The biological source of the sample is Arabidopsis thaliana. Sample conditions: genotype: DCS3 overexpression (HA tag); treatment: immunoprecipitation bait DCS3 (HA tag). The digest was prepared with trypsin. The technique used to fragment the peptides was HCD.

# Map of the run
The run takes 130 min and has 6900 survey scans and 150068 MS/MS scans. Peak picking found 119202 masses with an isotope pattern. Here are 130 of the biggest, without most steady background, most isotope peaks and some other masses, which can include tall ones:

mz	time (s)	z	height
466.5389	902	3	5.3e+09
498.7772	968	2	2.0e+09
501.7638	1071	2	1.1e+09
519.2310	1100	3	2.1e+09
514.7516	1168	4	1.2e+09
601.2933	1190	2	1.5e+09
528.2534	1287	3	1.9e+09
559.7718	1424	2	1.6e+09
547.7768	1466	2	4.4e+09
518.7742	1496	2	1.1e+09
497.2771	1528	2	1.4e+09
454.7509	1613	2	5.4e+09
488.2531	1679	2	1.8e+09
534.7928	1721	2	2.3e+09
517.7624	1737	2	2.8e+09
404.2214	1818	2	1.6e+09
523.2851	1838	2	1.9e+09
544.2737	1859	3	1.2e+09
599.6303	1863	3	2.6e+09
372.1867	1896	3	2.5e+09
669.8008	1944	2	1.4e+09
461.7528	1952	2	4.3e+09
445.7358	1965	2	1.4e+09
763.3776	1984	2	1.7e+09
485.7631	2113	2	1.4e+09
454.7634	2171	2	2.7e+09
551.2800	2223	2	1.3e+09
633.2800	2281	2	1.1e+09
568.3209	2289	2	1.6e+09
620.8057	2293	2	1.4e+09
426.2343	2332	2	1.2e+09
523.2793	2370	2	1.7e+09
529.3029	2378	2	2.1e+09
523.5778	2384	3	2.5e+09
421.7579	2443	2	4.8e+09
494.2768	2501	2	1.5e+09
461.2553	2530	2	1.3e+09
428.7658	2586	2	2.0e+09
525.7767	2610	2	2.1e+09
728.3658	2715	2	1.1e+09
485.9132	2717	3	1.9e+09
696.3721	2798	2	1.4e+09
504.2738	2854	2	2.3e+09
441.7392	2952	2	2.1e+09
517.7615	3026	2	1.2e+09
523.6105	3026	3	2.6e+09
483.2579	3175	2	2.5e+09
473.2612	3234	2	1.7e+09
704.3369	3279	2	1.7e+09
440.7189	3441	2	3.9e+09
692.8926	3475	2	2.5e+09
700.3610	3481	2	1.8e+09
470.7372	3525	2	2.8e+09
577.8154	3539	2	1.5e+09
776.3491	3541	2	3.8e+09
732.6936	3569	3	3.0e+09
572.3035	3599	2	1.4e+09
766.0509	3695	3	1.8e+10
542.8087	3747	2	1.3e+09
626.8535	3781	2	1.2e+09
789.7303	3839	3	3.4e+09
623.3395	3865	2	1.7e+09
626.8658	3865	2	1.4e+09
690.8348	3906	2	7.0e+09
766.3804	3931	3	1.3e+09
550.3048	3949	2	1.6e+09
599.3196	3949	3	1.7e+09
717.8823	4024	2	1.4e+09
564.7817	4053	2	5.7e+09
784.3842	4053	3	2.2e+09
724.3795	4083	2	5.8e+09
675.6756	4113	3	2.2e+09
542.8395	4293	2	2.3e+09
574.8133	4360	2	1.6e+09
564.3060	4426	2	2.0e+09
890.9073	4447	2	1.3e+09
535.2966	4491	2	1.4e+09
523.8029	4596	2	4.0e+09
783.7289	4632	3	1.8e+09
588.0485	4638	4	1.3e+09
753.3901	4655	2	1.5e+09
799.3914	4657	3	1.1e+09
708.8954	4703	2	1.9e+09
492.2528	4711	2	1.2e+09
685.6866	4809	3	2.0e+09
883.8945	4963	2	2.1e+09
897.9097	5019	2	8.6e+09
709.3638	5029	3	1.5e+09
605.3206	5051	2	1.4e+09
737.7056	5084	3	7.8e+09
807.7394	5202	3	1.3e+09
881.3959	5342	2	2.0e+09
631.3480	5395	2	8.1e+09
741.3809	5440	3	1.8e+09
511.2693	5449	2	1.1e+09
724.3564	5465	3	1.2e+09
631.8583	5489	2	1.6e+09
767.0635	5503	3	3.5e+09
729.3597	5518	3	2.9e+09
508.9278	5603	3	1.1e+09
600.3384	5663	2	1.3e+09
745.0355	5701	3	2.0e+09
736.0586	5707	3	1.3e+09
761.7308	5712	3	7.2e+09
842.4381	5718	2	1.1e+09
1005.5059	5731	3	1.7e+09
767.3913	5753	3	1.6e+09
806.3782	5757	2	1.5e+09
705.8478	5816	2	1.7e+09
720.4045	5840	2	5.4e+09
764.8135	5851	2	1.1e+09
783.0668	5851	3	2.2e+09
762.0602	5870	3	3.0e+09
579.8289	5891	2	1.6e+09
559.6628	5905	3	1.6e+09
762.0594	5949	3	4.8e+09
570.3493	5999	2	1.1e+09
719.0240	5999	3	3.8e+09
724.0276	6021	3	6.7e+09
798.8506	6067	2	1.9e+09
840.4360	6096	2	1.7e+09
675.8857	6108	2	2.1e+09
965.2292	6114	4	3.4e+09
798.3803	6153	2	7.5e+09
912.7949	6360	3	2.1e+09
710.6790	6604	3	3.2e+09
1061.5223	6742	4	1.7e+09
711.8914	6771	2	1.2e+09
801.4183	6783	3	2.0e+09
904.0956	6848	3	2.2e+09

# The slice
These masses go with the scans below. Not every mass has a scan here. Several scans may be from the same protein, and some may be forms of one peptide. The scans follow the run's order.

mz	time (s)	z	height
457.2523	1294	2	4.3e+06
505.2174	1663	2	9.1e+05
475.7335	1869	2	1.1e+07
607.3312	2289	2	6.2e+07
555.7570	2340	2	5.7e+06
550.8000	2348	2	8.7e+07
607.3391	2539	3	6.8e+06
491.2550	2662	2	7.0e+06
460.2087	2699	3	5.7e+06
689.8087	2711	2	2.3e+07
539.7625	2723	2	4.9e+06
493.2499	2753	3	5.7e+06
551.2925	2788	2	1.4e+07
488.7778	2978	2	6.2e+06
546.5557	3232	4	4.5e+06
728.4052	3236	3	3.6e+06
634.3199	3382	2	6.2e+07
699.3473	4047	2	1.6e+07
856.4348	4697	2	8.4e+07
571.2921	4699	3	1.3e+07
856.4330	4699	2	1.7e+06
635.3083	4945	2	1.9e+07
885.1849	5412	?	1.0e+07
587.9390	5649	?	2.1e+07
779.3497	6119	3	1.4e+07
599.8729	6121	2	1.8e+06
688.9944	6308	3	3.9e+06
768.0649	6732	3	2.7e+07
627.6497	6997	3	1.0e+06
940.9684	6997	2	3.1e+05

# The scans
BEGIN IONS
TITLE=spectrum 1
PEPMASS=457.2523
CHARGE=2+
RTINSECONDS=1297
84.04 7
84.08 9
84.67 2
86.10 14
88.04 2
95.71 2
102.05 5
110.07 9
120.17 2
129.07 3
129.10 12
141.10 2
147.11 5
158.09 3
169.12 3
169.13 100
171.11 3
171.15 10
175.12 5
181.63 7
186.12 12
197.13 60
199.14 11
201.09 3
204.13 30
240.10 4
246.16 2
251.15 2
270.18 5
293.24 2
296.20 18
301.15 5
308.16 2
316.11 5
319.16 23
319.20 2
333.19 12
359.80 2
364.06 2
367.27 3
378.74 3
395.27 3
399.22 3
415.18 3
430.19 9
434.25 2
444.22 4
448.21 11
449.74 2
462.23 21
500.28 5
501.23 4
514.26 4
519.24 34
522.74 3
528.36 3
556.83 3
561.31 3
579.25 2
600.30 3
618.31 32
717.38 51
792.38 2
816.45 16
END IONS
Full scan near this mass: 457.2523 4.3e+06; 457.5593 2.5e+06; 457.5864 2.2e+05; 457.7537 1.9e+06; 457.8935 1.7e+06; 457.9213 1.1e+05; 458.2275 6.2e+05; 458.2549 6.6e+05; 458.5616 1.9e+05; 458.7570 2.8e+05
Labelled peaks: 84.04 = immonium E-H2O | 84.08 = immonium K-NH3 | 88.04 = immonium D | 102.05 = immonium E | 129.10 = y1-H2O | 147.11 = y1 | 169.13 = a2 | 171.11 = internal VA | 171.15 = internal VV-CO | 186.12 = y2-H2O | 197.13 = b2 | 199.14 = internal VV | 201.09 = internal AE | 204.13 = y2 | 270.18 = internal VVA | 296.20 = b3 | 301.15 = y3-H2O | 316.11 = internal AED | 319.16 = y3 | 367.27 = a4 | 395.27 = b4 | 399.22 = internal VVAE | 415.18 = internal VAED | 430.19 = y4-H2O | 448.21 = y4 | 501.23 = y5-H2O | 519.24 = y5 | 600.30 = y6-H2O | 618.31 = y6 | 717.38 = y7 | 816.45 = y8
Shortlist:
- PVVVAEDGK: firm
Protein: Adenosine kinase 1 (ADK1, Q9SF85) (or a close relative)

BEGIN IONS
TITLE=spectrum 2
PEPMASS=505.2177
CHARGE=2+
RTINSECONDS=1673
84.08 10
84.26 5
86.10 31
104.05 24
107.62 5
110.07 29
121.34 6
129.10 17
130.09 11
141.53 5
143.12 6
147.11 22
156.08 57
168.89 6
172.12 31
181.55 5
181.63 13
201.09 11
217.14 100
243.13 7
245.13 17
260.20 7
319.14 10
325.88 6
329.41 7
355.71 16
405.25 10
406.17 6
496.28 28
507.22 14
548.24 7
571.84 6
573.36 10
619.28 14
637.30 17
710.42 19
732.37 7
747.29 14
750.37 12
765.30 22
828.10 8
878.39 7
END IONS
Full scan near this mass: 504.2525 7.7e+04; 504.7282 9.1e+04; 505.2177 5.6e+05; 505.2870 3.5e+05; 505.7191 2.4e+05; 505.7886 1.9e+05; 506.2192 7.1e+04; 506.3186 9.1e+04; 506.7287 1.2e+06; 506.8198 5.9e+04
Labelled peaks: 86.10 = immonium L/I | 104.05 = immonium M | 110.07 = immonium H | 156.08 = y1 | 217.14 = a2 | 243.13 = internal IE | 245.13 = b2 | 319.14 = y2 | 406.17 = y3 | 507.22 = y4 | 747.29 = y6-H2O | 765.30 = y6 | 878.39 = y7
Shortlist:
- MIEETSYH: firm
Protein: UPF0496 protein At3g28290 (At3g28290, P0DI78)

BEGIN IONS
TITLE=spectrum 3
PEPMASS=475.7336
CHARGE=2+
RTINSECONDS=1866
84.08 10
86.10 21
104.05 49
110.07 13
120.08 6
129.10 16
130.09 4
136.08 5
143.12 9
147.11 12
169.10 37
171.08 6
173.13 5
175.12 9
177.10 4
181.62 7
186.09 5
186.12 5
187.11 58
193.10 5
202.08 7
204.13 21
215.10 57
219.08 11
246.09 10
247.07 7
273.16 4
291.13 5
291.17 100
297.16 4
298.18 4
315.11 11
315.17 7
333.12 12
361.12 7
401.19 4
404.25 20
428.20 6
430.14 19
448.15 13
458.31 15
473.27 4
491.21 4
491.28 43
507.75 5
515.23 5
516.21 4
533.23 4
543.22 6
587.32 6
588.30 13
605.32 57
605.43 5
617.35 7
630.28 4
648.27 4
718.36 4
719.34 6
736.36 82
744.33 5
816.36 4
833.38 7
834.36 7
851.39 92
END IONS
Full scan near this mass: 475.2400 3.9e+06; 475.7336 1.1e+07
Labelled peaks: 84.08 = immonium K-NH3 | 86.10 = immonium L/I | 104.05 = immonium M | 129.10 = y1-H2O | 130.09 = y1-NH3 | 147.11 = y1 | 186.12 = y2-H2O | 187.11 = a2 | 202.08 = internal NS | 204.13 = y2 | 215.10 = b2 | 219.08 = internal DM-CO | 246.09 = internal MN | 247.07 = internal DM | 273.16 = y3-H2O | 291.17 = y3 | 297.16 = internal NSI-H2O | 315.11 = internal MNS-H2O | 315.17 = internal NSI | 333.12 = internal MNS | 361.12 = internal DMN | 404.25 = y4 | 448.15 = internal DMNS | 473.27 = y5-H2O | 491.28 = y5 | 587.32 = y6-H2O | 588.30 = y6-NH3 | 605.32 = y6 | 718.36 = y7-H2O | 719.34 = y7-NH3 | 736.36 = y7 | 833.38 = y8-H2O | 834.36 = y8-NH3 | 851.39 = y8
Shortlist:
- VDMNSISGK: firm
Protein: UPF0496 protein At3g28290 (At3g28290, P0DI78)

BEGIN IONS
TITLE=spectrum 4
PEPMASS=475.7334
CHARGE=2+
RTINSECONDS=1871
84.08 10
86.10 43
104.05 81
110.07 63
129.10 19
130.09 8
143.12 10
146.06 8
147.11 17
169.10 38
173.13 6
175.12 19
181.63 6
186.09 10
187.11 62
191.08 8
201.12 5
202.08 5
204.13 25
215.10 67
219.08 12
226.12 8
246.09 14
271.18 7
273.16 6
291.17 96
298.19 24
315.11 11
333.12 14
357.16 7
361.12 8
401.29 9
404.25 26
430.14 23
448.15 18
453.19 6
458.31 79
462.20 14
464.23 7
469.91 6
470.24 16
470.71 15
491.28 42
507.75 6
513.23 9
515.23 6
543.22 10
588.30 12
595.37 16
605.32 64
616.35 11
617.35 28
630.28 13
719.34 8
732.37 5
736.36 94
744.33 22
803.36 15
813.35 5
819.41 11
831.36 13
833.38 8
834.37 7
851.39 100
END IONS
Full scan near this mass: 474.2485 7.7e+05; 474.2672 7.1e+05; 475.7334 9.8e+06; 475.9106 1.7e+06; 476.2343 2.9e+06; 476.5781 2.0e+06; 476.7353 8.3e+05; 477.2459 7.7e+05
The same precursor as scan 3 and at about the same time. Shared peaks include scan 3's y1, y2, y3, y4, y5, y6, y7 and y8.
Labelled peaks: 84.08 = immonium K-NH3 | 86.10 = immonium L/I | 104.05 = immonium M | 129.10 = y1-H2O | 130.09 = y1-NH3 | 147.11 = y1 | 173.13 = internal SI-CO | 187.11 = a2 | 201.12 = internal SI | 202.08 = internal NS | 204.13 = y2 | 215.10 = b2 | 246.09 = internal MN | 273.16 = y3-H2O | 291.17 = y3 | 315.11 = internal MNS-H2O | 333.12 = internal MNS | 361.12 = internal DMN | 404.25 = y4 | 448.15 = internal DMNS | 491.28 = y5 | 588.30 = y6-NH3 | 605.32 = y6 | 719.34 = y7-NH3 | 736.36 = y7 | 833.38 = y8-H2O | 834.37 = y8-NH3 | 851.39 = y8
Shortlist:
- VDMNSISGK: firm
Protein: UPF0496 protein At3g28290 (At3g28290, P0DI78)

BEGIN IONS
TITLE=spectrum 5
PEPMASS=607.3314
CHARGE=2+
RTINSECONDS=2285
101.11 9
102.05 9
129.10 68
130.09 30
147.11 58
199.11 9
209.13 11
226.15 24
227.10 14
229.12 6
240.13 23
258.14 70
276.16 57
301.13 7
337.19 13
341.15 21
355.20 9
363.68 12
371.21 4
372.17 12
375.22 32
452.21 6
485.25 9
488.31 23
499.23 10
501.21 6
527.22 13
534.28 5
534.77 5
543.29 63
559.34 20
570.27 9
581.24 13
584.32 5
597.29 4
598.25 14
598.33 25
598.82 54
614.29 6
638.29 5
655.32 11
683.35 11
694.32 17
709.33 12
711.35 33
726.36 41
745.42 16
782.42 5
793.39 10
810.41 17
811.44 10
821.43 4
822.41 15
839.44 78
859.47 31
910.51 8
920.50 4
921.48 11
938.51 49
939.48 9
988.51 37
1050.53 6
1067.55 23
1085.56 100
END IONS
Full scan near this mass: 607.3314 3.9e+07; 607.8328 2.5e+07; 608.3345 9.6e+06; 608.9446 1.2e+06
Labelled peaks: 101.11 = a1 | 102.05 = immonium E | 129.10 = y1-H2O | 130.09 = y1-NH3 | 147.11 = y1 | 199.11 = internal PE-CO | 209.13 = b2-NH3 | 226.15 = b2 | 227.10 = internal PE | 229.12 = internal VE | 258.14 = y2-H2O | 276.16 = y2 | 301.13 = internal NW | 337.19 = b3-H2O | 341.15 = internal PEN | 355.20 = b3 | 363.68 = b6++ | 371.21 = internal WAL | 372.17 = internal NWA | 375.22 = y3 | 452.21 = b4-NH3 | 485.25 = internal NWAL | 488.31 = y4 | 501.21 = internal ENWA | 527.22 = internal PENW | 534.28 = b9++ | 534.77 = y9-NH3++ | 543.29 = y9++ | 559.34 = y5 | 598.33 = precursor-H2O++ | 598.82 = precursor-NH3++ | 638.29 = b5-NH3 | 655.32 = b5 | 709.33 = b6-NH3 | 711.35 = internal PENWAL | 726.36 = b6 | 745.42 = y6 | 811.44 = a7 | 821.43 = b7-H2O | 822.41 = b7-NH3 | 839.44 = b7 | 859.47 = y7 | 910.51 = a8 | 920.50 = b8-H2O | 921.48 = b8-NH3 | 938.51 = b8 | 988.51 = y8 | 1050.53 = b9-NH3 | 1067.55 = b9 | 1085.56 = y9
Shortlist:
- KPENWALVEK: firm
Protein: Adenosine kinase 1 (ADK1, Q9SF85) (or a close relative)

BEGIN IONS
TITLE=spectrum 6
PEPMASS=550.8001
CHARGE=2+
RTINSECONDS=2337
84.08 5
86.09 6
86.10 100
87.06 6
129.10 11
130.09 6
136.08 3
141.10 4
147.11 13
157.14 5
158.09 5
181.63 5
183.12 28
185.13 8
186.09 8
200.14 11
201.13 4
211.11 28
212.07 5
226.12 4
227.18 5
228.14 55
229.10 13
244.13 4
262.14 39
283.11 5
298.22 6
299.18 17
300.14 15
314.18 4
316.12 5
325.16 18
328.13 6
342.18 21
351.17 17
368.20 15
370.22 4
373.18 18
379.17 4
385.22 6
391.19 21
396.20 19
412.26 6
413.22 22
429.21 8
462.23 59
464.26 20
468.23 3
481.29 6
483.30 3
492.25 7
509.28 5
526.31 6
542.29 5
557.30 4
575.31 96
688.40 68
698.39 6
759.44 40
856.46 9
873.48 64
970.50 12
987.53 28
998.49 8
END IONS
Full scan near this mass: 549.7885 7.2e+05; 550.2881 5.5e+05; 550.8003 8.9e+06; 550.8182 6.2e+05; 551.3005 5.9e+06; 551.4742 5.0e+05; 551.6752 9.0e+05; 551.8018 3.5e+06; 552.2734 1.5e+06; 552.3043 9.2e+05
Labelled peaks: 84.08 = immonium K-NH3 | 86.10 = immonium L/I | 87.06 = immonium N | 129.10 = y1-H2O | 130.09 = y1-NH3 | 147.11 = y1 | 157.14 = internal AI-CO | 158.09 = internal NA-CO | 185.13 = internal AI | 186.09 = internal NA | 200.14 = a2 | 211.11 = b2-NH3 | 227.18 = internal IL | 228.14 = b2 | 229.10 = internal NN | 244.13 = y2-H2O | 262.14 = y2 | 298.22 = internal AIL | 299.18 = internal NAI | 300.14 = internal NNA | 316.12 = internal AED | 325.16 = b3-NH3 | 342.18 = b3 | 373.18 = y3-H2O | 385.22 = a4 | 391.19 = y3 | 396.20 = b4-NH3 | 412.26 = internal NAIL | 413.22 = b4 | 429.21 = internal LAED | 462.23 = y4 | 509.28 = b5-NH3 | 526.31 = b5 | 542.29 = precursor-NH3++ | 557.30 = y5-H2O | 575.31 = y5 | 688.40 = y6 | 759.44 = y7 | 856.46 = y8-NH3 | 873.48 = y8 | 970.50 = y9-NH3 | 987.53 = y9
Shortlist:
- LNNAILAEDK: firm
Protein: Adenosine kinase 1 (ADK1, Q9SF85) (or a close relative)

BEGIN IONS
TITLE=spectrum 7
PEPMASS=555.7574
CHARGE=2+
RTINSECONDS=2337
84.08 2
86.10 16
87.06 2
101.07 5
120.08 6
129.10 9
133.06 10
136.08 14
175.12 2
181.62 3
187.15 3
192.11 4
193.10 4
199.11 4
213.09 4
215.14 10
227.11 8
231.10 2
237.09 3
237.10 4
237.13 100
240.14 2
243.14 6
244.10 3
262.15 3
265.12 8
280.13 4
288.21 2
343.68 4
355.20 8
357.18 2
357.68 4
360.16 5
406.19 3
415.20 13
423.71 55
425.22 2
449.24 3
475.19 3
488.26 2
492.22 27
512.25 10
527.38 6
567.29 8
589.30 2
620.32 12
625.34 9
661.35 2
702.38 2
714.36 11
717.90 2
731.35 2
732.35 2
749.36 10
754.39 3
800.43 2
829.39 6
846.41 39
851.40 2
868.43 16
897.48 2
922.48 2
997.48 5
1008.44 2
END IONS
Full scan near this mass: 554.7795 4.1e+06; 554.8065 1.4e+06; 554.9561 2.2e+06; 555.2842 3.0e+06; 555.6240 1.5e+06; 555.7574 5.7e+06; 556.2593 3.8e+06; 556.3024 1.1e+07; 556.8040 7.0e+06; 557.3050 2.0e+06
Labelled peaks: 84.08 = immonium K-NH3 | 87.06 = immonium N | 120.08 = immonium F | 133.06 = y1 | 136.08 = immonium Y | 199.11 = internal PE-CO | 213.09 = internal PD | 227.11 = internal PE | 237.13 = a2 | 265.12 = b2 | 280.13 = y2 | 355.20 = internal PEK | 360.16 = internal PDF | 415.20 = y7-NH3++ | 423.71 = y7++ | 475.19 = y4-NH3 | 488.26 = internal KPDF | 492.22 = y4 | 567.29 = internal PEKPD | 620.32 = y5 | 714.36 = internal PEKPDF | 731.35 = y6-H2O | 749.36 = y6 | 829.39 = y7-NH3 | 846.41 = y7
Shortlist:
- TYPEKPDFN: firm
Protein: Adenosine kinase 1 (ADK1, Q9SF85) (or a close relative)

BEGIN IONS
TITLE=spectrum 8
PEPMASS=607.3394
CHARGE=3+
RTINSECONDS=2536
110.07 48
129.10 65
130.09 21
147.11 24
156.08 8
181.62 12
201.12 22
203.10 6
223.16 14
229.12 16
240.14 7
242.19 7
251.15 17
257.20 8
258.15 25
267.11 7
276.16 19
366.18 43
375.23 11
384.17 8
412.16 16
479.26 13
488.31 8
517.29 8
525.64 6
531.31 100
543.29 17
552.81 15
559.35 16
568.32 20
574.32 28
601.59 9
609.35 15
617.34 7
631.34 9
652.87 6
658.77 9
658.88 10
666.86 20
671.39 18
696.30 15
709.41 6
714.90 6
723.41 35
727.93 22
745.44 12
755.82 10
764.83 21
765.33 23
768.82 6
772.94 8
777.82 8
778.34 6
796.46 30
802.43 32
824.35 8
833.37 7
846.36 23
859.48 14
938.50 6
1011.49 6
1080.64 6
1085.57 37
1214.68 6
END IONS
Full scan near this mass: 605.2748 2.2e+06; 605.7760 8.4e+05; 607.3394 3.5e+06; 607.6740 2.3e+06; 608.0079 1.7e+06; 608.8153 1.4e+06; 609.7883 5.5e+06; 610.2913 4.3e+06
Compared with scan 5, this peptide measures about 606.35 Da heavier. Recurring here: that scan's y2, y3, y4, y5, y6, y7, y9 and y9++. Shifted by that mass, divided by the ion's charge: that scan's b6++ to 666.86 (b11++ here).
Labelled peaks: 110.07 = immonium H | 129.10 = y1-H2O | 130.09 = y1-NH3 | 147.11 = y1 | 201.12 = a2 | 223.16 = internal HL-CO | 229.12 = b2 | 240.14 = b4++ | 242.19 = internal LK | 251.15 = internal HL | 257.20 = internal KK | 258.15 = y2-H2O | 267.11 = internal EH | 276.16 = y2 | 366.18 = b3 | 375.23 = y3 | 479.26 = b4 | 488.31 = y4 | 531.31 = y13+++ | 543.29 = y9++ | 559.35 = y5 | 574.32 = y14+++ | 631.34 = b10++ | 666.86 = b11++ | 671.39 = y11++ | 714.90 = b12-NH3++ | 723.41 = b12++ | 727.93 = y12++ | 745.44 = y6 | 772.94 = b13++ | 796.46 = y13++ | 859.48 = y7 | 1085.57 = y9
Shortlist:
- VEHLKKPENWALVEK: firm
Protein: Adenosine kinase 1 (ADK1, Q9SF85)

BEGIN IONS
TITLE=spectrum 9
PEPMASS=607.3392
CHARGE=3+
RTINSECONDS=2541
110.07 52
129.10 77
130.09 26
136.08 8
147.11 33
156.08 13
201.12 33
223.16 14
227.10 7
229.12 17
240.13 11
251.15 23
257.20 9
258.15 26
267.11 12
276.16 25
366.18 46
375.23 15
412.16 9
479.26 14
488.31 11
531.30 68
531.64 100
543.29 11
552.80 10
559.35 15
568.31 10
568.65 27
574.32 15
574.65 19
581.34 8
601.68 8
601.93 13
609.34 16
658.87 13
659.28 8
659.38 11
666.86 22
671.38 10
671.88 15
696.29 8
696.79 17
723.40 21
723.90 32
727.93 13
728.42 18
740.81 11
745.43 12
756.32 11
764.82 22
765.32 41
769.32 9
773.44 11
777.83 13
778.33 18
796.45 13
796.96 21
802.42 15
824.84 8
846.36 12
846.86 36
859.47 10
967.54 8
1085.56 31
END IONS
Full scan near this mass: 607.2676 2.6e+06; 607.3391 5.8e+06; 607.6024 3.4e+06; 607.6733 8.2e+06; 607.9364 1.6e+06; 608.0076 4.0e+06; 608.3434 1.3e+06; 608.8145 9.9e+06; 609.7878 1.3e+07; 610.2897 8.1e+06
The same precursor as scan 8 and at about the same time. Recurring here: scan 8's y7, y9, y9++, y11++, y12++, y13++, y13+++ and y14+++.
Labelled peaks: 110.07 = immonium H | 129.10 = y1-H2O | 130.09 = y1-NH3 | 147.11 = y1 | 201.12 = a2 | 229.12 = b2 | 240.13 = b4++ | 258.15 = y2-H2O | 276.16 = y2 | 366.18 = b3 | 375.23 = y3 | 479.26 = b4 | 488.31 = y4 | 531.30 = y13+++ | 531.64 = y13+++ isotope | 543.29 = y9++ | 559.35 = y5 | 574.32 = y14+++ | 574.65 = y14+++ isotope | 666.86 = b11++ | 671.38 = y11++ | 671.88 = y11++ isotope | 723.40 = b12++ | 723.90 = b12++ isotope | 727.93 = y12++ | 728.42 = y12++ isotope | 745.43 = y6 | 796.45 = y13++ | 796.96 = y13++ isotope | 859.47 = y7 | 1085.56 = y9
Shortlist:
- VEHLKKPENWALVEK: firm
Protein: Adenosine kinase 1 (ADK1, Q9SF85)

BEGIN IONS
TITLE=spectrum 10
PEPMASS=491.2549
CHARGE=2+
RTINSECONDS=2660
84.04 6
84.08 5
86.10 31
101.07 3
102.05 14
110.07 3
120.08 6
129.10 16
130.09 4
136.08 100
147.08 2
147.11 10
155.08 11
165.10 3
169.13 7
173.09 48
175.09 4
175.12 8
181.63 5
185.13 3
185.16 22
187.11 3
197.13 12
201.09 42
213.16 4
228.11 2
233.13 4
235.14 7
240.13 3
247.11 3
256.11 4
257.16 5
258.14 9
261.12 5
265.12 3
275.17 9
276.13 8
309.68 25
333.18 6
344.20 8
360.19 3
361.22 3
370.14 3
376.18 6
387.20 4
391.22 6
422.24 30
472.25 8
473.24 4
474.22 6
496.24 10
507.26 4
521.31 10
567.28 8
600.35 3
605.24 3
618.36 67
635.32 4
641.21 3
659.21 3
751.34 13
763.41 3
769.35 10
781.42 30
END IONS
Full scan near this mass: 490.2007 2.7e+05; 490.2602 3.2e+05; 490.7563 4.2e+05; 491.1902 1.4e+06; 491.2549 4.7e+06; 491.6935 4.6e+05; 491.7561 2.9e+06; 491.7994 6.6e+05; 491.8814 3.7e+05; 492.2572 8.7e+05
Labelled peaks: 84.04 = immonium E-H2O | 84.08 = immonium K-NH3 | 101.07 = immonium Q | 102.05 = immonium E | 120.08 = immonium F | 129.10 = y1-H2O | 130.09 = y1-NH3 | 136.08 = immonium Y | 147.11 = y1 | 169.13 = internal PV-CO | 173.09 = a2 | 197.13 = internal PV | 201.09 = b2 | 233.13 = internal YP-CO | 257.16 = y2-H2O | 258.14 = y2-NH3 | 261.12 = internal YP | 275.17 = y2 | 276.13 = internal FQ | 309.68 = y5++ | 344.20 = internal PVF | 360.19 = internal YPV | 391.22 = y6++ | 422.24 = y3 | 472.25 = internal PVFQ | 507.26 = internal YPVF | 521.31 = y4 | 618.36 = y5 | 781.42 = y6
Shortlist:
- AEYPVFQK: good
Protein: Probable glutathione peroxidase 5 (GPX5, Q9LYB4) (or a close relative)

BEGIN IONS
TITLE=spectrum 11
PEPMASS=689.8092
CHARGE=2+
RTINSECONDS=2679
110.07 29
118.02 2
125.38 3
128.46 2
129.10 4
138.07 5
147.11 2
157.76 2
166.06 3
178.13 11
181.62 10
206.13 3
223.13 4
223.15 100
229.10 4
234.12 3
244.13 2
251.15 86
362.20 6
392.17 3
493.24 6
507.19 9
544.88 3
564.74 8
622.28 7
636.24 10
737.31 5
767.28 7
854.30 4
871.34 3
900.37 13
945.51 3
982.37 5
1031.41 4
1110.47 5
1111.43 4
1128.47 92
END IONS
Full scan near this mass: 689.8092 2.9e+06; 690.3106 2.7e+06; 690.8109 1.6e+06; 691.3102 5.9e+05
Labelled peaks: 110.07 = immonium H | 129.10 = y1-H2O | 147.11 = y1 | 223.15 = a2 | 229.10 = internal PM | 251.15 = b2 | 362.20 = y3 | 392.17 = internal PMY | 493.24 = y4 | 507.19 = internal PMYD | 564.74 = y9++ | 622.28 = y5 | 636.24 = internal PMYDE | 737.31 = y6 | 767.28 = internal PMYDEM | 900.37 = y7 | 1031.41 = y8 | 1110.47 = y9-H2O | 1111.43 = y9-NH3 | 1128.47 = y9
Shortlist:
- HLPMYDEMSQK: firm
Protein: Adenosine kinase 1 (ADK1, Q9SF85)

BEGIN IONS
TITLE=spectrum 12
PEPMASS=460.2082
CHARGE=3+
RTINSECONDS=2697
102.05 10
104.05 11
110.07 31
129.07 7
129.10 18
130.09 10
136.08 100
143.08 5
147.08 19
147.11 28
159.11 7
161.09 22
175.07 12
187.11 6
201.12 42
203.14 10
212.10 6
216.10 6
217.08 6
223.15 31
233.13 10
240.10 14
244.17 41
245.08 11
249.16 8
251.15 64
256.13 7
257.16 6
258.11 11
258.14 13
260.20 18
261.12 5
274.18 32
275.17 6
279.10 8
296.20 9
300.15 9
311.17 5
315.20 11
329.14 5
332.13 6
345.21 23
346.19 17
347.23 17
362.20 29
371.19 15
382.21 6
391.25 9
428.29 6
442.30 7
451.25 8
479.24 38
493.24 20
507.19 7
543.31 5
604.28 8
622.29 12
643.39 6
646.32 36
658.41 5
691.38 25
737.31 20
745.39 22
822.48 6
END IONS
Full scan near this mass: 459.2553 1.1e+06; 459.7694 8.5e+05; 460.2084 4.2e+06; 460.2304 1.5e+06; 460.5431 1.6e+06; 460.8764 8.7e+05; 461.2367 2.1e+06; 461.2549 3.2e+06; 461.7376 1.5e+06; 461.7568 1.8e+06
The same neutral mass as scan 11, in a different charge state and at about the same time. Shared peaks include that scan's b2, y1, y3, y4, y5 and y6.
Labelled peaks: 102.05 = immonium E | 104.05 = immonium M | 110.07 = immonium H | 129.10 = y1-H2O | 130.09 = y1-NH3 | 136.08 = immonium Y | 147.11 = y1 | 216.10 = internal SQ | 217.08 = internal DE-CO | 223.15 = a2 | 245.08 = internal DE | 251.15 = b2 | 257.16 = y2-H2O | 258.14 = y2-NH3 | 275.17 = y2 | 279.10 = internal YD | 362.20 = y3 | 451.25 = a4 | 479.24 = b4 | 493.24 = y4 | 507.19 = internal PMYD | 604.28 = y5-H2O | 622.29 = y5 | 737.31 = y6
Shortlist:
- HLPMYDEMSQK: firm
Protein: Adenosine kinase 1 (ADK1, Q9SF85)

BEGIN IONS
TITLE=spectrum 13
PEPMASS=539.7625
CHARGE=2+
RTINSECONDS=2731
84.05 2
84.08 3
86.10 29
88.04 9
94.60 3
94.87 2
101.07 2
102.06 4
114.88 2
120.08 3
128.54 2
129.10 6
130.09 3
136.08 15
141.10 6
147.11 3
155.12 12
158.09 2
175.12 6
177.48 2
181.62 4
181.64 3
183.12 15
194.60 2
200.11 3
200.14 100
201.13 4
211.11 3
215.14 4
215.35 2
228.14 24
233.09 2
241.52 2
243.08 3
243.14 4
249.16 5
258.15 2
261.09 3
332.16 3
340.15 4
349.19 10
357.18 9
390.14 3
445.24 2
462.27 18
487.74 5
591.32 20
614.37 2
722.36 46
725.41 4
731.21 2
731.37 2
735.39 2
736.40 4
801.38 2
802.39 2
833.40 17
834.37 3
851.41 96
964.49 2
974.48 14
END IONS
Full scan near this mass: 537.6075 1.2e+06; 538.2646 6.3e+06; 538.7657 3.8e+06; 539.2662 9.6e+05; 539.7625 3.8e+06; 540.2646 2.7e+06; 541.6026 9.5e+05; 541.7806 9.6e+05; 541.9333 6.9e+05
Labelled peaks: 84.05 = immonium E-H2O | 86.10 = immonium L/I | 102.06 = immonium E | 158.09 = y1-NH3 | 175.12 = y1 | 183.12 = internal IS-H2O | 200.14 = a2 | 201.13 = internal IS | 211.11 = b2-NH3 | 215.14 = internal IE-CO | 228.14 = b2 | 243.08 = internal EM-H2O | 243.14 = internal IE | 261.09 = internal EM | 332.16 = y3-NH3 | 340.15 = b3-NH3 | 349.19 = y3 | 357.18 = b3 | 390.14 = internal EME | 445.24 = y4-NH3 | 462.27 = y4 | 591.32 = y5 | 722.36 = y6 | 833.40 = y7-H2O | 851.41 = y7 | 964.49 = y8
Shortlist:
- NIEMEISSR: firm
Protein: UPF0496 protein At3g28290 (At3g28290, P0DI78)

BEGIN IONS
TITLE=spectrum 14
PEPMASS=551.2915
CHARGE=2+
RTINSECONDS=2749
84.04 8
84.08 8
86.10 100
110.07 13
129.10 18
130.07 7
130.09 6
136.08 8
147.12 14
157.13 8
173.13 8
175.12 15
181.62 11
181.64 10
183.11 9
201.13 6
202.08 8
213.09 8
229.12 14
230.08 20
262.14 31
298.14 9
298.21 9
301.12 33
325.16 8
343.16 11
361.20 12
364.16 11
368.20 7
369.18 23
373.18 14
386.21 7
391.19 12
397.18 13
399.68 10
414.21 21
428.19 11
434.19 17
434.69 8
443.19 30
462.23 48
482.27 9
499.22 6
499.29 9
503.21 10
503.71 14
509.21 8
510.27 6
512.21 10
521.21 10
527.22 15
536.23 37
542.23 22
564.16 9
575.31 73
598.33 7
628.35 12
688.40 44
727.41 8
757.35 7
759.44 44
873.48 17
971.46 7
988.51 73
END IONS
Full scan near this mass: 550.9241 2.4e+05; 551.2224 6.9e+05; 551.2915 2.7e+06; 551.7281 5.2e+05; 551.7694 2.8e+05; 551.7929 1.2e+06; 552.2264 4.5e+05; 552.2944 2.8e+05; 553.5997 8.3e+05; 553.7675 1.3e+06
Relative to scan 6, the neutral mass is about 0.98 Da heavier. Shared peaks include that scan's y1, y2, y3, y4, y5, y6, y7 and y8. Moved by the same mass: that scan's b2 to 229.12, b3 to 343.16, b4 to 414.21, y9 to 988.51.
Labelled peaks: 84.04 = immonium E-H2O | 84.08 = immonium K-NH3 | 86.10 = immonium L/I | 129.10 = y1-H2O | 130.09 = y1-NH3 | 147.12 = y1 | 201.13 = a2 | 202.08 = internal N[+0.9840]N-CO | 229.12 = b2 | 230.08 = internal N[+0.9840]N | 262.14 = y2 | 301.12 = internal N[+0.9840]NA | 325.16 = b3-H2O | 343.16 = b3 | 373.18 = y3-H2O | 386.21 = a4 | 391.19 = y3 | 397.18 = b4-NH3 | 414.21 = b4 | 462.23 = y4 | 510.27 = b5-NH3 | 575.31 = y5 | 688.40 = y6 | 759.44 = y7 | 873.48 = y8 | 988.51 = y9
Shortlist:
- LN[+0.9840]NAILAEDK: firm
Protein: Adenosine kinase 1 (ADK1, Q9SF85) (or a close relative)

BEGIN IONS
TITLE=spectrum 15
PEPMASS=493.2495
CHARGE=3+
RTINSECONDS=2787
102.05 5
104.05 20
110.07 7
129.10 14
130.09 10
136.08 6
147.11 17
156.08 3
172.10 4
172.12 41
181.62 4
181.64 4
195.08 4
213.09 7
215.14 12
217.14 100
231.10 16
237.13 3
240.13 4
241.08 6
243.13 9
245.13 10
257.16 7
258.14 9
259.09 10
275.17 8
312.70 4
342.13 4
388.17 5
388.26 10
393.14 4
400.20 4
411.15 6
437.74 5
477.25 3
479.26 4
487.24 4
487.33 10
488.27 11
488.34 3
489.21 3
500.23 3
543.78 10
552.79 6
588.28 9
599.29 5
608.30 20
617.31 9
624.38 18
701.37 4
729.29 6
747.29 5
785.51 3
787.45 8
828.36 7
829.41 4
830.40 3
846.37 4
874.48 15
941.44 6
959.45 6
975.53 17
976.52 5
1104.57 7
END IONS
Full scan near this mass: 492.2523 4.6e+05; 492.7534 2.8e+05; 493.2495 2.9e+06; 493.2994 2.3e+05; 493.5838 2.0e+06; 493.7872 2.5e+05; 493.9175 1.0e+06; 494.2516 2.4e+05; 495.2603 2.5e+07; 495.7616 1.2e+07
Against scan 2, the neutral mass is about 468.31 Da heavier. The peaks in common include that scan's b2. Shifted by that mass: scan 2's y1 to 624.38 (y5 here), y2 to 787.45 (y6 here), y3 to 874.48 (y7 here), y4 to 975.53 (y8 here).
Labelled peaks: 102.05 = immonium E | 104.05 = immonium M | 110.07 = immonium H | 129.10 = y1-H2O | 130.09 = y1-NH3 | 136.08 = immonium Y | 147.11 = y1 | 213.09 = internal ET-H2O | 215.14 = internal IE-CO | 217.14 = a2 | 231.10 = internal ET | 237.13 = internal HV | 241.08 = internal EE-H2O | 243.13 = internal IE | 245.13 = b2 | 257.16 = y2-H2O | 258.14 = y2-NH3 | 259.09 = internal EE | 275.17 = y2 | 312.70 = y5++ | 388.26 = y3 | 400.20 = internal YHV | 437.74 = y7++ | 479.26 = y8-H2O++ | 487.33 = y4 | 488.27 = y8++ | 489.21 = internal TSYH | 543.78 = y9-H2O++ | 552.79 = y9++ | 608.30 = y10-H2O++ | 617.31 = y10++ | 624.38 = y5 | 787.45 = y6 | 874.48 = y7 | 975.53 = y8 | 1104.57 = y9
Shortlist:
- MIEETSYHVLQK: firm
Protein: UPF0496 protein At3g28290 (At3g28290, P0DI78)

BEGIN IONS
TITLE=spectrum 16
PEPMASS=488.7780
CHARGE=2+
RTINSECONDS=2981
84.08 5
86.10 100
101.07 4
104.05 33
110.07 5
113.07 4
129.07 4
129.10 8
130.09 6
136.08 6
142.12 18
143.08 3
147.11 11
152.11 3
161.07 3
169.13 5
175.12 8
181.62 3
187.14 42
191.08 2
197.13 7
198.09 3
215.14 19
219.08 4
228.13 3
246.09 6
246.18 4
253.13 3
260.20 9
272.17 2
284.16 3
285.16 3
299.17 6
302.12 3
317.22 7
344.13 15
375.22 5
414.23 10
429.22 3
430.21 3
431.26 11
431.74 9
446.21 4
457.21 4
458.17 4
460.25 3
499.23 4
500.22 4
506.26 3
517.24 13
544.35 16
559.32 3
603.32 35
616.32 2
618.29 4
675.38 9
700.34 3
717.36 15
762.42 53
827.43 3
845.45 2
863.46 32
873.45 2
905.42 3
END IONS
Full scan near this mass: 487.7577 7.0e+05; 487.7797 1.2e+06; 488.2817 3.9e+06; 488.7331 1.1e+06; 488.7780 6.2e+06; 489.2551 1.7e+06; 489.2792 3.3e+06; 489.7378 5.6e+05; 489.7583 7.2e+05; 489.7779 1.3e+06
Labelled peaks: 84.08 = immonium K-NH3 | 86.10 = immonium L/I | 104.05 = immonium M | 129.10 = y1-H2O | 130.09 = y1-NH3 | 147.11 = y1 | 187.14 = a2 | 191.08 = internal SM-CO | 197.13 = b2-H2O | 215.14 = b2 | 219.08 = internal SM | 228.13 = internal LN | 246.18 = y2 | 284.16 = b3-H2O | 285.16 = internal NAV | 299.17 = internal LNA | 317.22 = y3 | 430.21 = internal MLNA | 431.26 = y4 | 446.21 = internal SMLN | 544.35 = y5 | 675.38 = y6 | 762.42 = y7 | 845.45 = y8-H2O | 863.46 = y8
Shortlist:
- ITSMLNAVK: firm
Protein: UPF0496 protein At3g28290 (At3g28290, P0DI78)

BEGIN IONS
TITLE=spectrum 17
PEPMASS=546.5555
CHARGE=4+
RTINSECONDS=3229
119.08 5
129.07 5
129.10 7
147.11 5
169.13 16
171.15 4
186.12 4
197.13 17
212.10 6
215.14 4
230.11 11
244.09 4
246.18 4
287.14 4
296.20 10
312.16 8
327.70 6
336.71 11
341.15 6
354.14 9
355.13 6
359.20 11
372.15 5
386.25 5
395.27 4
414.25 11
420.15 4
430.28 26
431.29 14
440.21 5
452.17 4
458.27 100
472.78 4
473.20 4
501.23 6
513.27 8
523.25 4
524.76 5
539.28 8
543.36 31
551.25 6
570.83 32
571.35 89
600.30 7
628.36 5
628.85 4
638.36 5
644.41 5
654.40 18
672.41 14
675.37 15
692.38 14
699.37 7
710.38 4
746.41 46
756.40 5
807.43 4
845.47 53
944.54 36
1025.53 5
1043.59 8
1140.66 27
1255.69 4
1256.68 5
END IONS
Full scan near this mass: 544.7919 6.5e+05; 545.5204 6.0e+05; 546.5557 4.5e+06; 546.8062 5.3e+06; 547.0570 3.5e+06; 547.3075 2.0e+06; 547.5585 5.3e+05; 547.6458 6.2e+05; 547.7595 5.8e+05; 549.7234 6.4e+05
Labelled peaks: 129.07 = internal GA | 129.10 = y1-H2O | 147.11 = y1 | 169.13 = internal PV-CO | 186.12 = internal GK | 197.13 = internal PV | 212.10 = internal TQ-H2O | 215.14 = internal IT | 230.11 = internal TQ | 244.09 = internal GAD | 246.18 = y2 | 287.14 = internal TQG | 296.20 = internal PVV | 312.16 = internal DPV | 327.70 = b6-H2O++ | 336.71 = b6++ | 341.15 = internal GADP | 359.20 = b3 | 372.15 = internal QGAD | 395.27 = internal PVVV | 430.28 = a4 | 431.29 = y4 | 458.27 = b4 | 472.78 = y9++ | 513.27 = b10-H2O++ | 543.36 = a5 | 570.83 = y11++ | 571.35 = b5 | 644.41 = a6 | 654.40 = b6-H2O | 672.41 = b6 | 675.37 = y6 | 692.38 = y14++ | 746.41 = y7 | 756.40 = y15++ | 845.47 = y8 | 944.54 = y9 | 1025.53 = b10-H2O | 1140.66 = y11 | 1255.69 = y12
Shortlist:
- RTTVITQGADPVVVAEDGKVK: firm
Protein: Adenosine kinase 1 (ADK1, Q9SF85) (or a close relative)

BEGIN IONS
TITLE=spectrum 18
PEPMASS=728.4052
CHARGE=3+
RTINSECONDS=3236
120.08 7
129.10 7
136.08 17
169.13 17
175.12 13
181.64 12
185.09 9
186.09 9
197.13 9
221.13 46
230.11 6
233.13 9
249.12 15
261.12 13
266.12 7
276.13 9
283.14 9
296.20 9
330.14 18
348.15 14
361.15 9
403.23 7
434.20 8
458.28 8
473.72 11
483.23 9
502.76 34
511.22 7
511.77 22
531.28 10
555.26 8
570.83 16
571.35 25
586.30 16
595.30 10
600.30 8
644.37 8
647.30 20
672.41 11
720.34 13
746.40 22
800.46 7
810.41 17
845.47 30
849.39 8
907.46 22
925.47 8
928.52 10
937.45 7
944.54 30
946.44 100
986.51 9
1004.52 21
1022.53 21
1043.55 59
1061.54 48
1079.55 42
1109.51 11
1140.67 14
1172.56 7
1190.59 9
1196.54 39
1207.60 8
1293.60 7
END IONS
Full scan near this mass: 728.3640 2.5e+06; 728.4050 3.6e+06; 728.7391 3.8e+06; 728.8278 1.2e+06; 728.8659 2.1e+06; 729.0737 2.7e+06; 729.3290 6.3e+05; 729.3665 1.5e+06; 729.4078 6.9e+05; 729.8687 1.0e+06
Same neutral mass as scan 17, in a different charge state and at about the same time. Recurring here: that scan's b4, b5, b6, y7, y8, y9 and y11.
Labelled peaks: 129.10 = y1-H2O | 221.13 = b4-NH3++ | 296.20 = internal PVV | 458.28 = b4 | 571.35 = b5 | 672.41 = b6 | 746.40 = y7 | 800.46 = b7 | 845.47 = y8 | 928.52 = b9 | 944.54 = y9 | 1043.55 = b10 | 1140.67 = y11
Shortlist:
- RTTVITQGADPVVVAEDGKVK: good
Protein: Adenosine kinase 1 (ADK1, Q9SF85) (or a close relative)

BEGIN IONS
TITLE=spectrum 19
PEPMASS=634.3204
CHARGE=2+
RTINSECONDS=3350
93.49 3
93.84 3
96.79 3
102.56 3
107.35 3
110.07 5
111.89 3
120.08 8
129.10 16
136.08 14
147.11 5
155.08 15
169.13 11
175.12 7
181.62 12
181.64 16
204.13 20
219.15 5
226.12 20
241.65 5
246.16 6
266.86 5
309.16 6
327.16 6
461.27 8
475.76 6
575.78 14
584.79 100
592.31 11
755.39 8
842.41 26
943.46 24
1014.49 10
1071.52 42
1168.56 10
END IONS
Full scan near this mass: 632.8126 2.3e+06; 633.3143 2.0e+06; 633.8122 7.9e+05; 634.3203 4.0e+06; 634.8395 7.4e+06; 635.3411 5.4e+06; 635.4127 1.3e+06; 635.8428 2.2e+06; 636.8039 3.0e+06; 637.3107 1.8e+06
Labelled peaks: 129.10 = y1-H2O | 136.08 = immonium Y | 147.11 = y1 | 155.08 = internal PG | 169.13 = a2 | 204.13 = y2 | 226.12 = internal PGA | 327.16 = internal PGAT | 461.27 = y5 | 575.78 = y12-H2O++ | 584.79 = y12++ | 592.31 = y6 | 842.41 = y8 | 943.46 = y9 | 1014.49 = y10 | 1071.52 = y11 | 1168.56 = y12
Shortlist:
- VPGATSYMGSIGK: firm
Protein: Adenosine kinase 1 (ADK1, Q9SF85)

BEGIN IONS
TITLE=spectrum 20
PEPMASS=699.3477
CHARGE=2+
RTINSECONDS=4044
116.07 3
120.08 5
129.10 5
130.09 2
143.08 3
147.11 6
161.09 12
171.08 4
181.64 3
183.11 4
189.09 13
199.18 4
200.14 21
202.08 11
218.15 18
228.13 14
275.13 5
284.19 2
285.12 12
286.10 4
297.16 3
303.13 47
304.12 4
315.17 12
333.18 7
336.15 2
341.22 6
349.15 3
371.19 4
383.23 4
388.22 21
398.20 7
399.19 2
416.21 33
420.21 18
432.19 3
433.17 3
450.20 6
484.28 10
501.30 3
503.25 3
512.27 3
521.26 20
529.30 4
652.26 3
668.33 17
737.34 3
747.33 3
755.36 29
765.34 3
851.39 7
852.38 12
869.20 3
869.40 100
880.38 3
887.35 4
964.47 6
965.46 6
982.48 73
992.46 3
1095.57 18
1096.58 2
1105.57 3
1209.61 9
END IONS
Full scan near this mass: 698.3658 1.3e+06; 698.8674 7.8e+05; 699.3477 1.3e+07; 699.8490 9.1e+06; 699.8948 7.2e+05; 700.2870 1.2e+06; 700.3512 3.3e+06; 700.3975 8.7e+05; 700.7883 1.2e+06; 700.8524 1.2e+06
Labelled peaks: 120.08 = immonium F | 129.10 = y1-H2O | 130.09 = y1-NH3 | 147.11 = y1 | 161.09 = a2 | 171.08 = b2-H2O | 189.09 = b2 | 200.14 = y2-H2O | 202.08 = internal SN | 218.15 = y2 | 228.13 = internal NL | 275.13 = a3 | 285.12 = b3-H2O | 286.10 = b3-NH3 | 303.13 = b3 | 304.12 = internal TSD | 315.17 = y3-H2O | 333.18 = y3 | 336.15 = internal SFT | 341.22 = internal NLI | 349.15 = internal NSF | 388.22 = a4 | 398.20 = b4-H2O | 399.19 = b4-NH3 | 416.21 = b4 | 420.21 = y4 | 450.20 = internal NSFT | 501.30 = a5 | 503.25 = y5-H2O | 512.27 = b5-NH3 | 521.26 = y5 | 529.30 = b5 | 668.33 = y6 | 737.34 = y7-H2O | 755.36 = y7 | 851.39 = y8-H2O | 852.38 = y8-NH3 | 869.40 = y8 | 964.47 = y9-H2O | 965.46 = y9-NH3 | 982.48 = y9 | 1095.57 = y10 | 1209.61 = y11
Shortlist:
- TSNLINSFTSDAK: firm
Protein: UPF0496 protein At3g28290 (At3g28290, P0DI78)

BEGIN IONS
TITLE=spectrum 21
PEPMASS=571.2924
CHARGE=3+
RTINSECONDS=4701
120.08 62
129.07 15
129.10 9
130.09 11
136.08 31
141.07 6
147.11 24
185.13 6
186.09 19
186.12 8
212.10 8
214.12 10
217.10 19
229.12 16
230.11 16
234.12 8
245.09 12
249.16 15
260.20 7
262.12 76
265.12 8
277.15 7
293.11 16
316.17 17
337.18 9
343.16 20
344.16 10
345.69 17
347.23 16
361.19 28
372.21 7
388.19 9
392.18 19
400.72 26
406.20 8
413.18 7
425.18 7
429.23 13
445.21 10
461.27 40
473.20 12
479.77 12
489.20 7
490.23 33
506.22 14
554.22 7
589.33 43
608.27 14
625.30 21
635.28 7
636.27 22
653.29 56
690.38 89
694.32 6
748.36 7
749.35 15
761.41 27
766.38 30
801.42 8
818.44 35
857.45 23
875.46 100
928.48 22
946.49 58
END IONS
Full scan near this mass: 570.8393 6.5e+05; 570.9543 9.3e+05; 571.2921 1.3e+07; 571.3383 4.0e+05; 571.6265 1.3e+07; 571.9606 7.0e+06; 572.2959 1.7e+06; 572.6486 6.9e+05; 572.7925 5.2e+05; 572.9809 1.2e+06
Labelled peaks: 120.08 = immonium F | 129.07 = internal AG | 129.10 = y1-H2O | 130.09 = y1-NH3 | 136.08 = immonium Y | 147.11 = y1 | 185.13 = internal IA | 186.09 = internal AGG | 186.12 = internal NV-CO | 212.10 = internal TQ-H2O | 214.12 = internal NV | 229.12 = internal VE | 230.11 = internal TQ | 234.12 = a2 | 245.09 = b2-NH3 | 249.16 = internal YI-CO | 260.20 = y2 | 262.12 = b2 | 265.12 = internal EY-CO | 277.15 = internal YI | 293.11 = internal EY | 337.18 = y6-NH3++ | 343.16 = internal NVE | 344.16 = b3-NH3 | 345.69 = y6++ | 347.23 = y3 | 361.19 = b3 | 372.21 = y7-H2O++ | 388.19 = internal EYI-H2O | 392.18 = internal VEY | 400.72 = y8-H2O++ | 406.20 = internal EYI | 429.23 = y9-H2O++ | 461.27 = y4 | 473.20 = b4-NH3 | 490.23 = b4 | 506.22 = internal NVEY | 589.33 = y5 | 625.30 = a5 | 635.28 = b5-H2O | 636.27 = b5-NH3 | 653.29 = b5 | 690.38 = y6 | 748.36 = b6-H2O | 749.35 = b6-NH3 | 761.41 = y7 | 766.38 = b6 | 818.44 = y8 | 857.45 = y9-H2O | 875.46 = y9 | 928.48 = y10-H2O | 946.49 = y10
Shortlist:
- FNVEYIAGGATQNSIK: firm
Protein: Adenosine kinase 1 (ADK1, Q9SF85) (or a close relative)

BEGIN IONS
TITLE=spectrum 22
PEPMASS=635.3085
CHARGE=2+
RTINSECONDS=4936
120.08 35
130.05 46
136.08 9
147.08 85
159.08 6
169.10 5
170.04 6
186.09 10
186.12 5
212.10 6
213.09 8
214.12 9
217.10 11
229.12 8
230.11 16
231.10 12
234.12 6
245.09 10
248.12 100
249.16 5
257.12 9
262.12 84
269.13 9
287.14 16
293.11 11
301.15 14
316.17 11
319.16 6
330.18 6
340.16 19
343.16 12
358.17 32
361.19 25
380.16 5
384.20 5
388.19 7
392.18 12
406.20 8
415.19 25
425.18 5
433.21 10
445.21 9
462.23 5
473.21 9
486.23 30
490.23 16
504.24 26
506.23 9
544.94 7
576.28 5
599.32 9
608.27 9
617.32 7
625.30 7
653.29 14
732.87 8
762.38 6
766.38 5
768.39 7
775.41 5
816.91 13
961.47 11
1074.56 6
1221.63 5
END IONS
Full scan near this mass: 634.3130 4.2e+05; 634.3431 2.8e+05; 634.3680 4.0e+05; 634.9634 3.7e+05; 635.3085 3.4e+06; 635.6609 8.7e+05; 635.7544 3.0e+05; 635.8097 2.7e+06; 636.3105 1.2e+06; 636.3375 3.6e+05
Relative to scan 21, the neutral mass is about 442.25 Da lighter. Shared peaks include that scan's b2, b3, b4, b5 and b6. Moved by the same mass: scan 21's y5 to 147.08 (y1 here), y6 to 248.12 (y2 here), y7 to 319.16 (y3 here), y9 to 433.21 (y5 here), y10 to 504.24 (y6 here).
Labelled peaks: 120.08 = immonium F | 130.05 = y1-NH3 | 136.08 = immonium Y | 147.08 = y1 | 186.09 = internal AGG | 186.12 = internal NV-CO | 214.12 = internal NV | 229.12 = internal VE | 230.11 = y2-H2O | 231.10 = y2-NH3 | 234.12 = a2 | 245.09 = b2-NH3 | 248.12 = y2 | 257.12 = internal AGGA | 262.12 = b2 | 287.14 = internal GGAT | 293.11 = internal EY | 301.15 = y3-H2O | 319.16 = y3 | 343.16 = internal NVE | 358.17 = y4-H2O | 361.19 = b3 | 392.18 = internal VEY | 406.20 = internal EYI | 415.19 = y5-H2O | 433.21 = y5 | 462.23 = a4 | 473.21 = b4-NH3 | 486.23 = y6-H2O | 490.23 = b4 | 504.24 = y6 | 506.23 = internal NVEY | 599.32 = y7-H2O | 617.32 = y7 | 625.30 = a5 | 653.29 = b5 | 762.38 = y8-H2O | 766.38 = b6
Shortlist:
- FNVEYIAGGATQ: firm
Protein: Adenosine kinase 1 (ADK1, Q9SF85) (or a close relative)

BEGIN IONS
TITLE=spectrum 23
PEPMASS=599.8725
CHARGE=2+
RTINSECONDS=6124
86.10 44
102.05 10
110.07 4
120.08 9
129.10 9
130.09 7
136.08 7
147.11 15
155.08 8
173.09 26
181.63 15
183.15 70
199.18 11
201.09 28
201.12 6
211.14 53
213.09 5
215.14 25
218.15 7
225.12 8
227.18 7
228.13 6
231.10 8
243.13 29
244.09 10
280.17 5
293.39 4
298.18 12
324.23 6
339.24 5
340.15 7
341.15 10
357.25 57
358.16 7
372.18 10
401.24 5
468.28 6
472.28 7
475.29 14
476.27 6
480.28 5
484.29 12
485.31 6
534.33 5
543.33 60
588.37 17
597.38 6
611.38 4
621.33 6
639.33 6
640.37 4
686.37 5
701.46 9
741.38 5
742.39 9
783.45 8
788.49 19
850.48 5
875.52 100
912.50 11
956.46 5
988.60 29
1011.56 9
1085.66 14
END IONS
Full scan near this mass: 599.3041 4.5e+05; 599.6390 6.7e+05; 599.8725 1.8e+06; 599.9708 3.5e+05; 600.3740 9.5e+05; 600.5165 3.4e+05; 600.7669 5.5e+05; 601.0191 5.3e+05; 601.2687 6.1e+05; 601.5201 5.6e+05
Labelled peaks: 86.10 = immonium L/I | 129.10 = y1-H2O | 130.09 = y1-NH3 | 147.11 = y1 | 183.15 = a2 | 199.18 = internal II-CO | 201.12 = y2-NH3 | 211.14 = b2 | 218.15 = y2 | 227.18 = internal II | 280.17 = internal PIS-H2O | 298.18 = internal PIS | 324.23 = b3 | 401.24 = y4-NH3 | 475.29 = y5 | 480.28 = b5-H2O | 534.33 = y11-H2O++ | 543.33 = y11++ | 588.37 = y6 | 611.38 = b6 | 701.46 = y7 | 788.49 = y8 | 875.52 = y9 | 988.60 = y10 | 1085.66 = y11
Shortlist:
- IPISSIIGSLAK: firm
Protein: Maturase K (matK, P56784)

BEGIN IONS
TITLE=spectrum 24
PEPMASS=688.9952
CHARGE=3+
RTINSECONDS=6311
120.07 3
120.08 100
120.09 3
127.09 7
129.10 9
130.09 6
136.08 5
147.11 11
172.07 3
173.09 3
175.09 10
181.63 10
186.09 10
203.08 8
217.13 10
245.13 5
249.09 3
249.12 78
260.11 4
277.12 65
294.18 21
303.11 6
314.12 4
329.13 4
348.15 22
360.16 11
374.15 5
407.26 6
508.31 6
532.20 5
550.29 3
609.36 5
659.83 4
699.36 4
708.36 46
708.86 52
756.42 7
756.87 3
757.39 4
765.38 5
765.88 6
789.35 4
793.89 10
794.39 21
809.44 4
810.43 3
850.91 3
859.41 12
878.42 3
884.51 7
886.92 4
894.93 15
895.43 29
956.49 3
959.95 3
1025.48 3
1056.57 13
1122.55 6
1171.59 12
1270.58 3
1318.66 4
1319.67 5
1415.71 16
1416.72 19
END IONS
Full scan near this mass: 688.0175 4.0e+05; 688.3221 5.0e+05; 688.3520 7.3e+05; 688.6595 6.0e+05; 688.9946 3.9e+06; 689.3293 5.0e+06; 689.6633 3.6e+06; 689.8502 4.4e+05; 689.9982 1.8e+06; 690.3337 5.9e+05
Labelled peaks: 120.08 = immonium F | 129.10 = y1-H2O | 130.09 = y1-NH3 | 147.11 = y1 | 172.07 = internal GN | 175.09 = internal AM-CO | 203.08 = internal AM | 217.13 = internal PF-CO | 245.13 = internal PF | 249.12 = a2 | 260.11 = internal AMG | 277.12 = b2 | 294.18 = y2 | 303.11 = internal MGN | 348.15 = b3 | 360.16 = internal PFD | 374.15 = internal AMGN | 407.26 = y3 | 508.31 = y4 | 532.20 = internal PFDGD | 609.36 = y5 | 659.83 = y11++ | 699.36 = y12-H2O++ | 708.36 = y12++ | 708.86 = y12++ isotope | 756.42 = y6 | 756.87 = y13-NH3++ | 765.38 = y13++ | 765.88 = y13++ isotope | 793.89 = y14++ | 850.91 = y15-NH3++ | 859.41 = y15++ | 884.51 = y7 | 894.93 = y16++ | 895.43 = y16++ isotope | 1056.57 = y9 | 1171.59 = y10 | 1318.66 = y11 | 1319.67 = y11 isotope | 1415.71 = y12 | 1416.72 = y12 isotope
Shortlist:
- FEAMGNPFDGDKFTTLFK: firm
Protein: UPF0496 protein At3g28290 (At3g28290, P0DI78)

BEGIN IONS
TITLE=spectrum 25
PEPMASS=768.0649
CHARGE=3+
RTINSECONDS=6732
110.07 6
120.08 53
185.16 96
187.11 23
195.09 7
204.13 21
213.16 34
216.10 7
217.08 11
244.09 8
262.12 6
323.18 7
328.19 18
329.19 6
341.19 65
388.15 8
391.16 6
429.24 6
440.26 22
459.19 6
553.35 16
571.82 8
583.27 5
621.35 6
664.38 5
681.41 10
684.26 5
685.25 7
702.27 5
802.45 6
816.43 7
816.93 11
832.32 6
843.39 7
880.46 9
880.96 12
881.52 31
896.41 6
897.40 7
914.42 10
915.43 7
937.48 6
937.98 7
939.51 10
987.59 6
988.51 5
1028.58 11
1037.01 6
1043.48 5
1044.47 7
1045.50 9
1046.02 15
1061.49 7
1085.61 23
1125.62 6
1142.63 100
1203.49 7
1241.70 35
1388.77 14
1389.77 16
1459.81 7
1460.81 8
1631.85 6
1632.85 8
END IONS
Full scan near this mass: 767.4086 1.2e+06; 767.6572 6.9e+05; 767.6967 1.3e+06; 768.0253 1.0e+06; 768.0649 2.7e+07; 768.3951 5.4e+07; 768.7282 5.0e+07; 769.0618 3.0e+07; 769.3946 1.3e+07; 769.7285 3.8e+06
Labelled peaks: 110.07 = immonium H | 120.08 = immonium F | 185.16 = a2 | 187.11 = y2-NH3 | 195.09 = internal HG | 204.13 = y2 | 213.16 = b2 | 216.10 = internal TN | 217.08 = internal DT | 244.09 = internal AGD | 262.12 = internal GGF | 323.18 = y3-H2O | 328.19 = b3 | 341.19 = y3 | 388.15 = internal DTNG | 391.16 = internal GDAF | 429.24 = b4 | 440.26 = y4 | 553.35 = y5 | 571.82 = y11++ | 583.27 = b6-NH3 | 621.35 = y12++ | 664.38 = y6-NH3 | 681.41 = y6 | 816.43 = y16++ | 816.93 = y16++ isotope | 843.39 = b9 | 880.46 = y18++ | 880.96 = y18++ isotope | 881.52 = y8 | 896.41 = b10-H2O | 897.40 = b10-NH3 | 914.42 = b10 | 937.48 = y19++ | 937.98 = y19++ isotope | 1028.58 = y9 | 1037.01 = y21-NH3++ | 1043.48 = b11-H2O | 1044.47 = b11-NH3 | 1061.49 = b11 | 1085.61 = y10 | 1125.62 = y11-NH3 | 1142.63 = y11 | 1241.70 = y12 | 1388.77 = y13 | 1389.77 = y13 isotope | 1459.81 = y14 | 1460.81 = y14 isotope | 1631.85 = y16 | 1632.85 = y16 isotope
Shortlist:
- LVDTNGAGDAFVGGFLSQLVHGK: firm
Protein: Adenosine kinase 1 (ADK1, Q9SF85)

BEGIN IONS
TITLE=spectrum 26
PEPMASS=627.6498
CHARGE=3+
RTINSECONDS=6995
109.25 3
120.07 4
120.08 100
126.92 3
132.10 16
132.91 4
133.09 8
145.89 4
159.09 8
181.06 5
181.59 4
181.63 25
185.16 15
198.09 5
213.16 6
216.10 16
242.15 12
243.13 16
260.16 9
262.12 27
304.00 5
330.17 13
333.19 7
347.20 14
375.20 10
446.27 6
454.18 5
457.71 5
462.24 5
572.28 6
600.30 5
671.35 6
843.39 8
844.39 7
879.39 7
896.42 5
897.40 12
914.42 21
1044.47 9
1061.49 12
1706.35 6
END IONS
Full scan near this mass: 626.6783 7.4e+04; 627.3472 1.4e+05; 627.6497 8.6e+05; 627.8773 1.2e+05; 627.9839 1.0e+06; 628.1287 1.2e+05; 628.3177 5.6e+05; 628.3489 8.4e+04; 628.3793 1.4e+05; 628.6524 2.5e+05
Compared with scan 25, this peptide measures about 421.25 Da lighter. The peaks in common include that scan's b2, b9, b10 and b11. Moved by the same mass: that scan's y5 to 132.10 (y1 here), y6 to 260.16 (y2 here).
Labelled peaks: 120.08 = immonium F | 132.10 = y1 | 185.16 = a2 | 198.09 = internal TN-H2O | 213.16 = b2 | 216.10 = internal TN | 242.15 = y2-H2O | 243.13 = y2-NH3 | 260.16 = y2 | 262.12 = internal GGF | 330.17 = y3-NH3 | 347.20 = y3 | 375.20 = internal AFVG | 600.30 = b6 | 843.39 = b9 | 896.42 = b10-H2O | 897.40 = b10-NH3 | 914.42 = b10 | 1044.47 = b11-NH3 | 1061.49 = b11
Shortlist:
- LVDTNGAGDAFVGGFLSQL: good
Protein: Adenosine kinase 1 (ADK1, Q9SF85)

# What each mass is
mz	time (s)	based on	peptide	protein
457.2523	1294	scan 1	PVVVAEDGK	ADK1 (or a close relative)
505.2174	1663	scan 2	MIEETSYH	At3g28290
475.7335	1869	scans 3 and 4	VDMNSISGK	At3g28290
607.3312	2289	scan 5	KPENWALVEK	ADK1 (or a close relative)
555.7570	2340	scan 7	TYPEKPDFN	ADK1 (or a close relative)
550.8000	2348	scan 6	LNNAILAEDK	ADK1 (or a close relative)
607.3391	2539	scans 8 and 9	VEHLKKPENWALVEK	ADK1
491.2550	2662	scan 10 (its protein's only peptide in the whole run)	AEYPVFQK	GPX5 (or a close relative) (rests on one peptide)
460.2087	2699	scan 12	HLPMYDEMSQK	ADK1
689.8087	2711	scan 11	HLPMYDEMSQK	ADK1
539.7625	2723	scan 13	NIEMEISSR	At3g28290
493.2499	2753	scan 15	MIEETSYHVLQK	At3g28290
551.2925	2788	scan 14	LN[+0.9840]NAILAEDK	ADK1 (or a close relative)
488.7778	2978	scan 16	ITSMLNAVK	At3g28290
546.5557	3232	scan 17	RTTVITQGADPVVVAEDGKVK	ADK1 (or a close relative)
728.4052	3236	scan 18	RTTVITQGADPVVVAEDGKVK	ADK1 (or a close relative)
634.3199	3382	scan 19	VPGATSYMGSIGK	ADK1
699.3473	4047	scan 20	TSNLINSFTSDAK	At3g28290
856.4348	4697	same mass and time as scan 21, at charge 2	FNVEYIAGGATQNSIK	ADK1 (or a close relative)
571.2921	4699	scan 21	FNVEYIAGGATQNSIK	ADK1 (or a close relative)
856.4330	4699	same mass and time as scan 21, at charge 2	FNVEYIAGGATQNSIK	ADK1 (or a close relative)
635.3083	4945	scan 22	FNVEYIAGGATQ	ADK1 (or a close relative)
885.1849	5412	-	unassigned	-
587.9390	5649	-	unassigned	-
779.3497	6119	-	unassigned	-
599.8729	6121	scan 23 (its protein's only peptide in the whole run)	IPISSIIGSLAK	matK (rests on one peptide)
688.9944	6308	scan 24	FEAMGNPFDGDKFTTLFK	At3g28290
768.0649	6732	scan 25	LVDTNGAGDAFVGGFLSQLVHGK	ADK1
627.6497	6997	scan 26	LVDTNGAGDAFVGGFLSQL	ADK1
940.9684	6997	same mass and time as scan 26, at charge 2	LVDTNGAGDAFVGGFLSQL	ADK1

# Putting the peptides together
- Scans 1, 5, 6, 7, 8, 9, 11, 12, 14, 17, 18, 19, 21, 22, 25 and 26: 12 peptides of Adenosine kinase 1 (ADK1, Q9SF85). These scans cover residues 36-72, 80-92, 146-160, 259-279, 291-313 and 336-344 of its 344 residues. 7 of the peptides could also come from a close relative.
- Scans 2, 3, 4, 13, 15, 16, 20 and 24: 7 peptides of UPF0496 protein At3g28290 (At3g28290, P0DI78). These scans cover residues 39-51, 161-178, 204-212, 301-309, 317-325 and 368-379 of its 385 residues.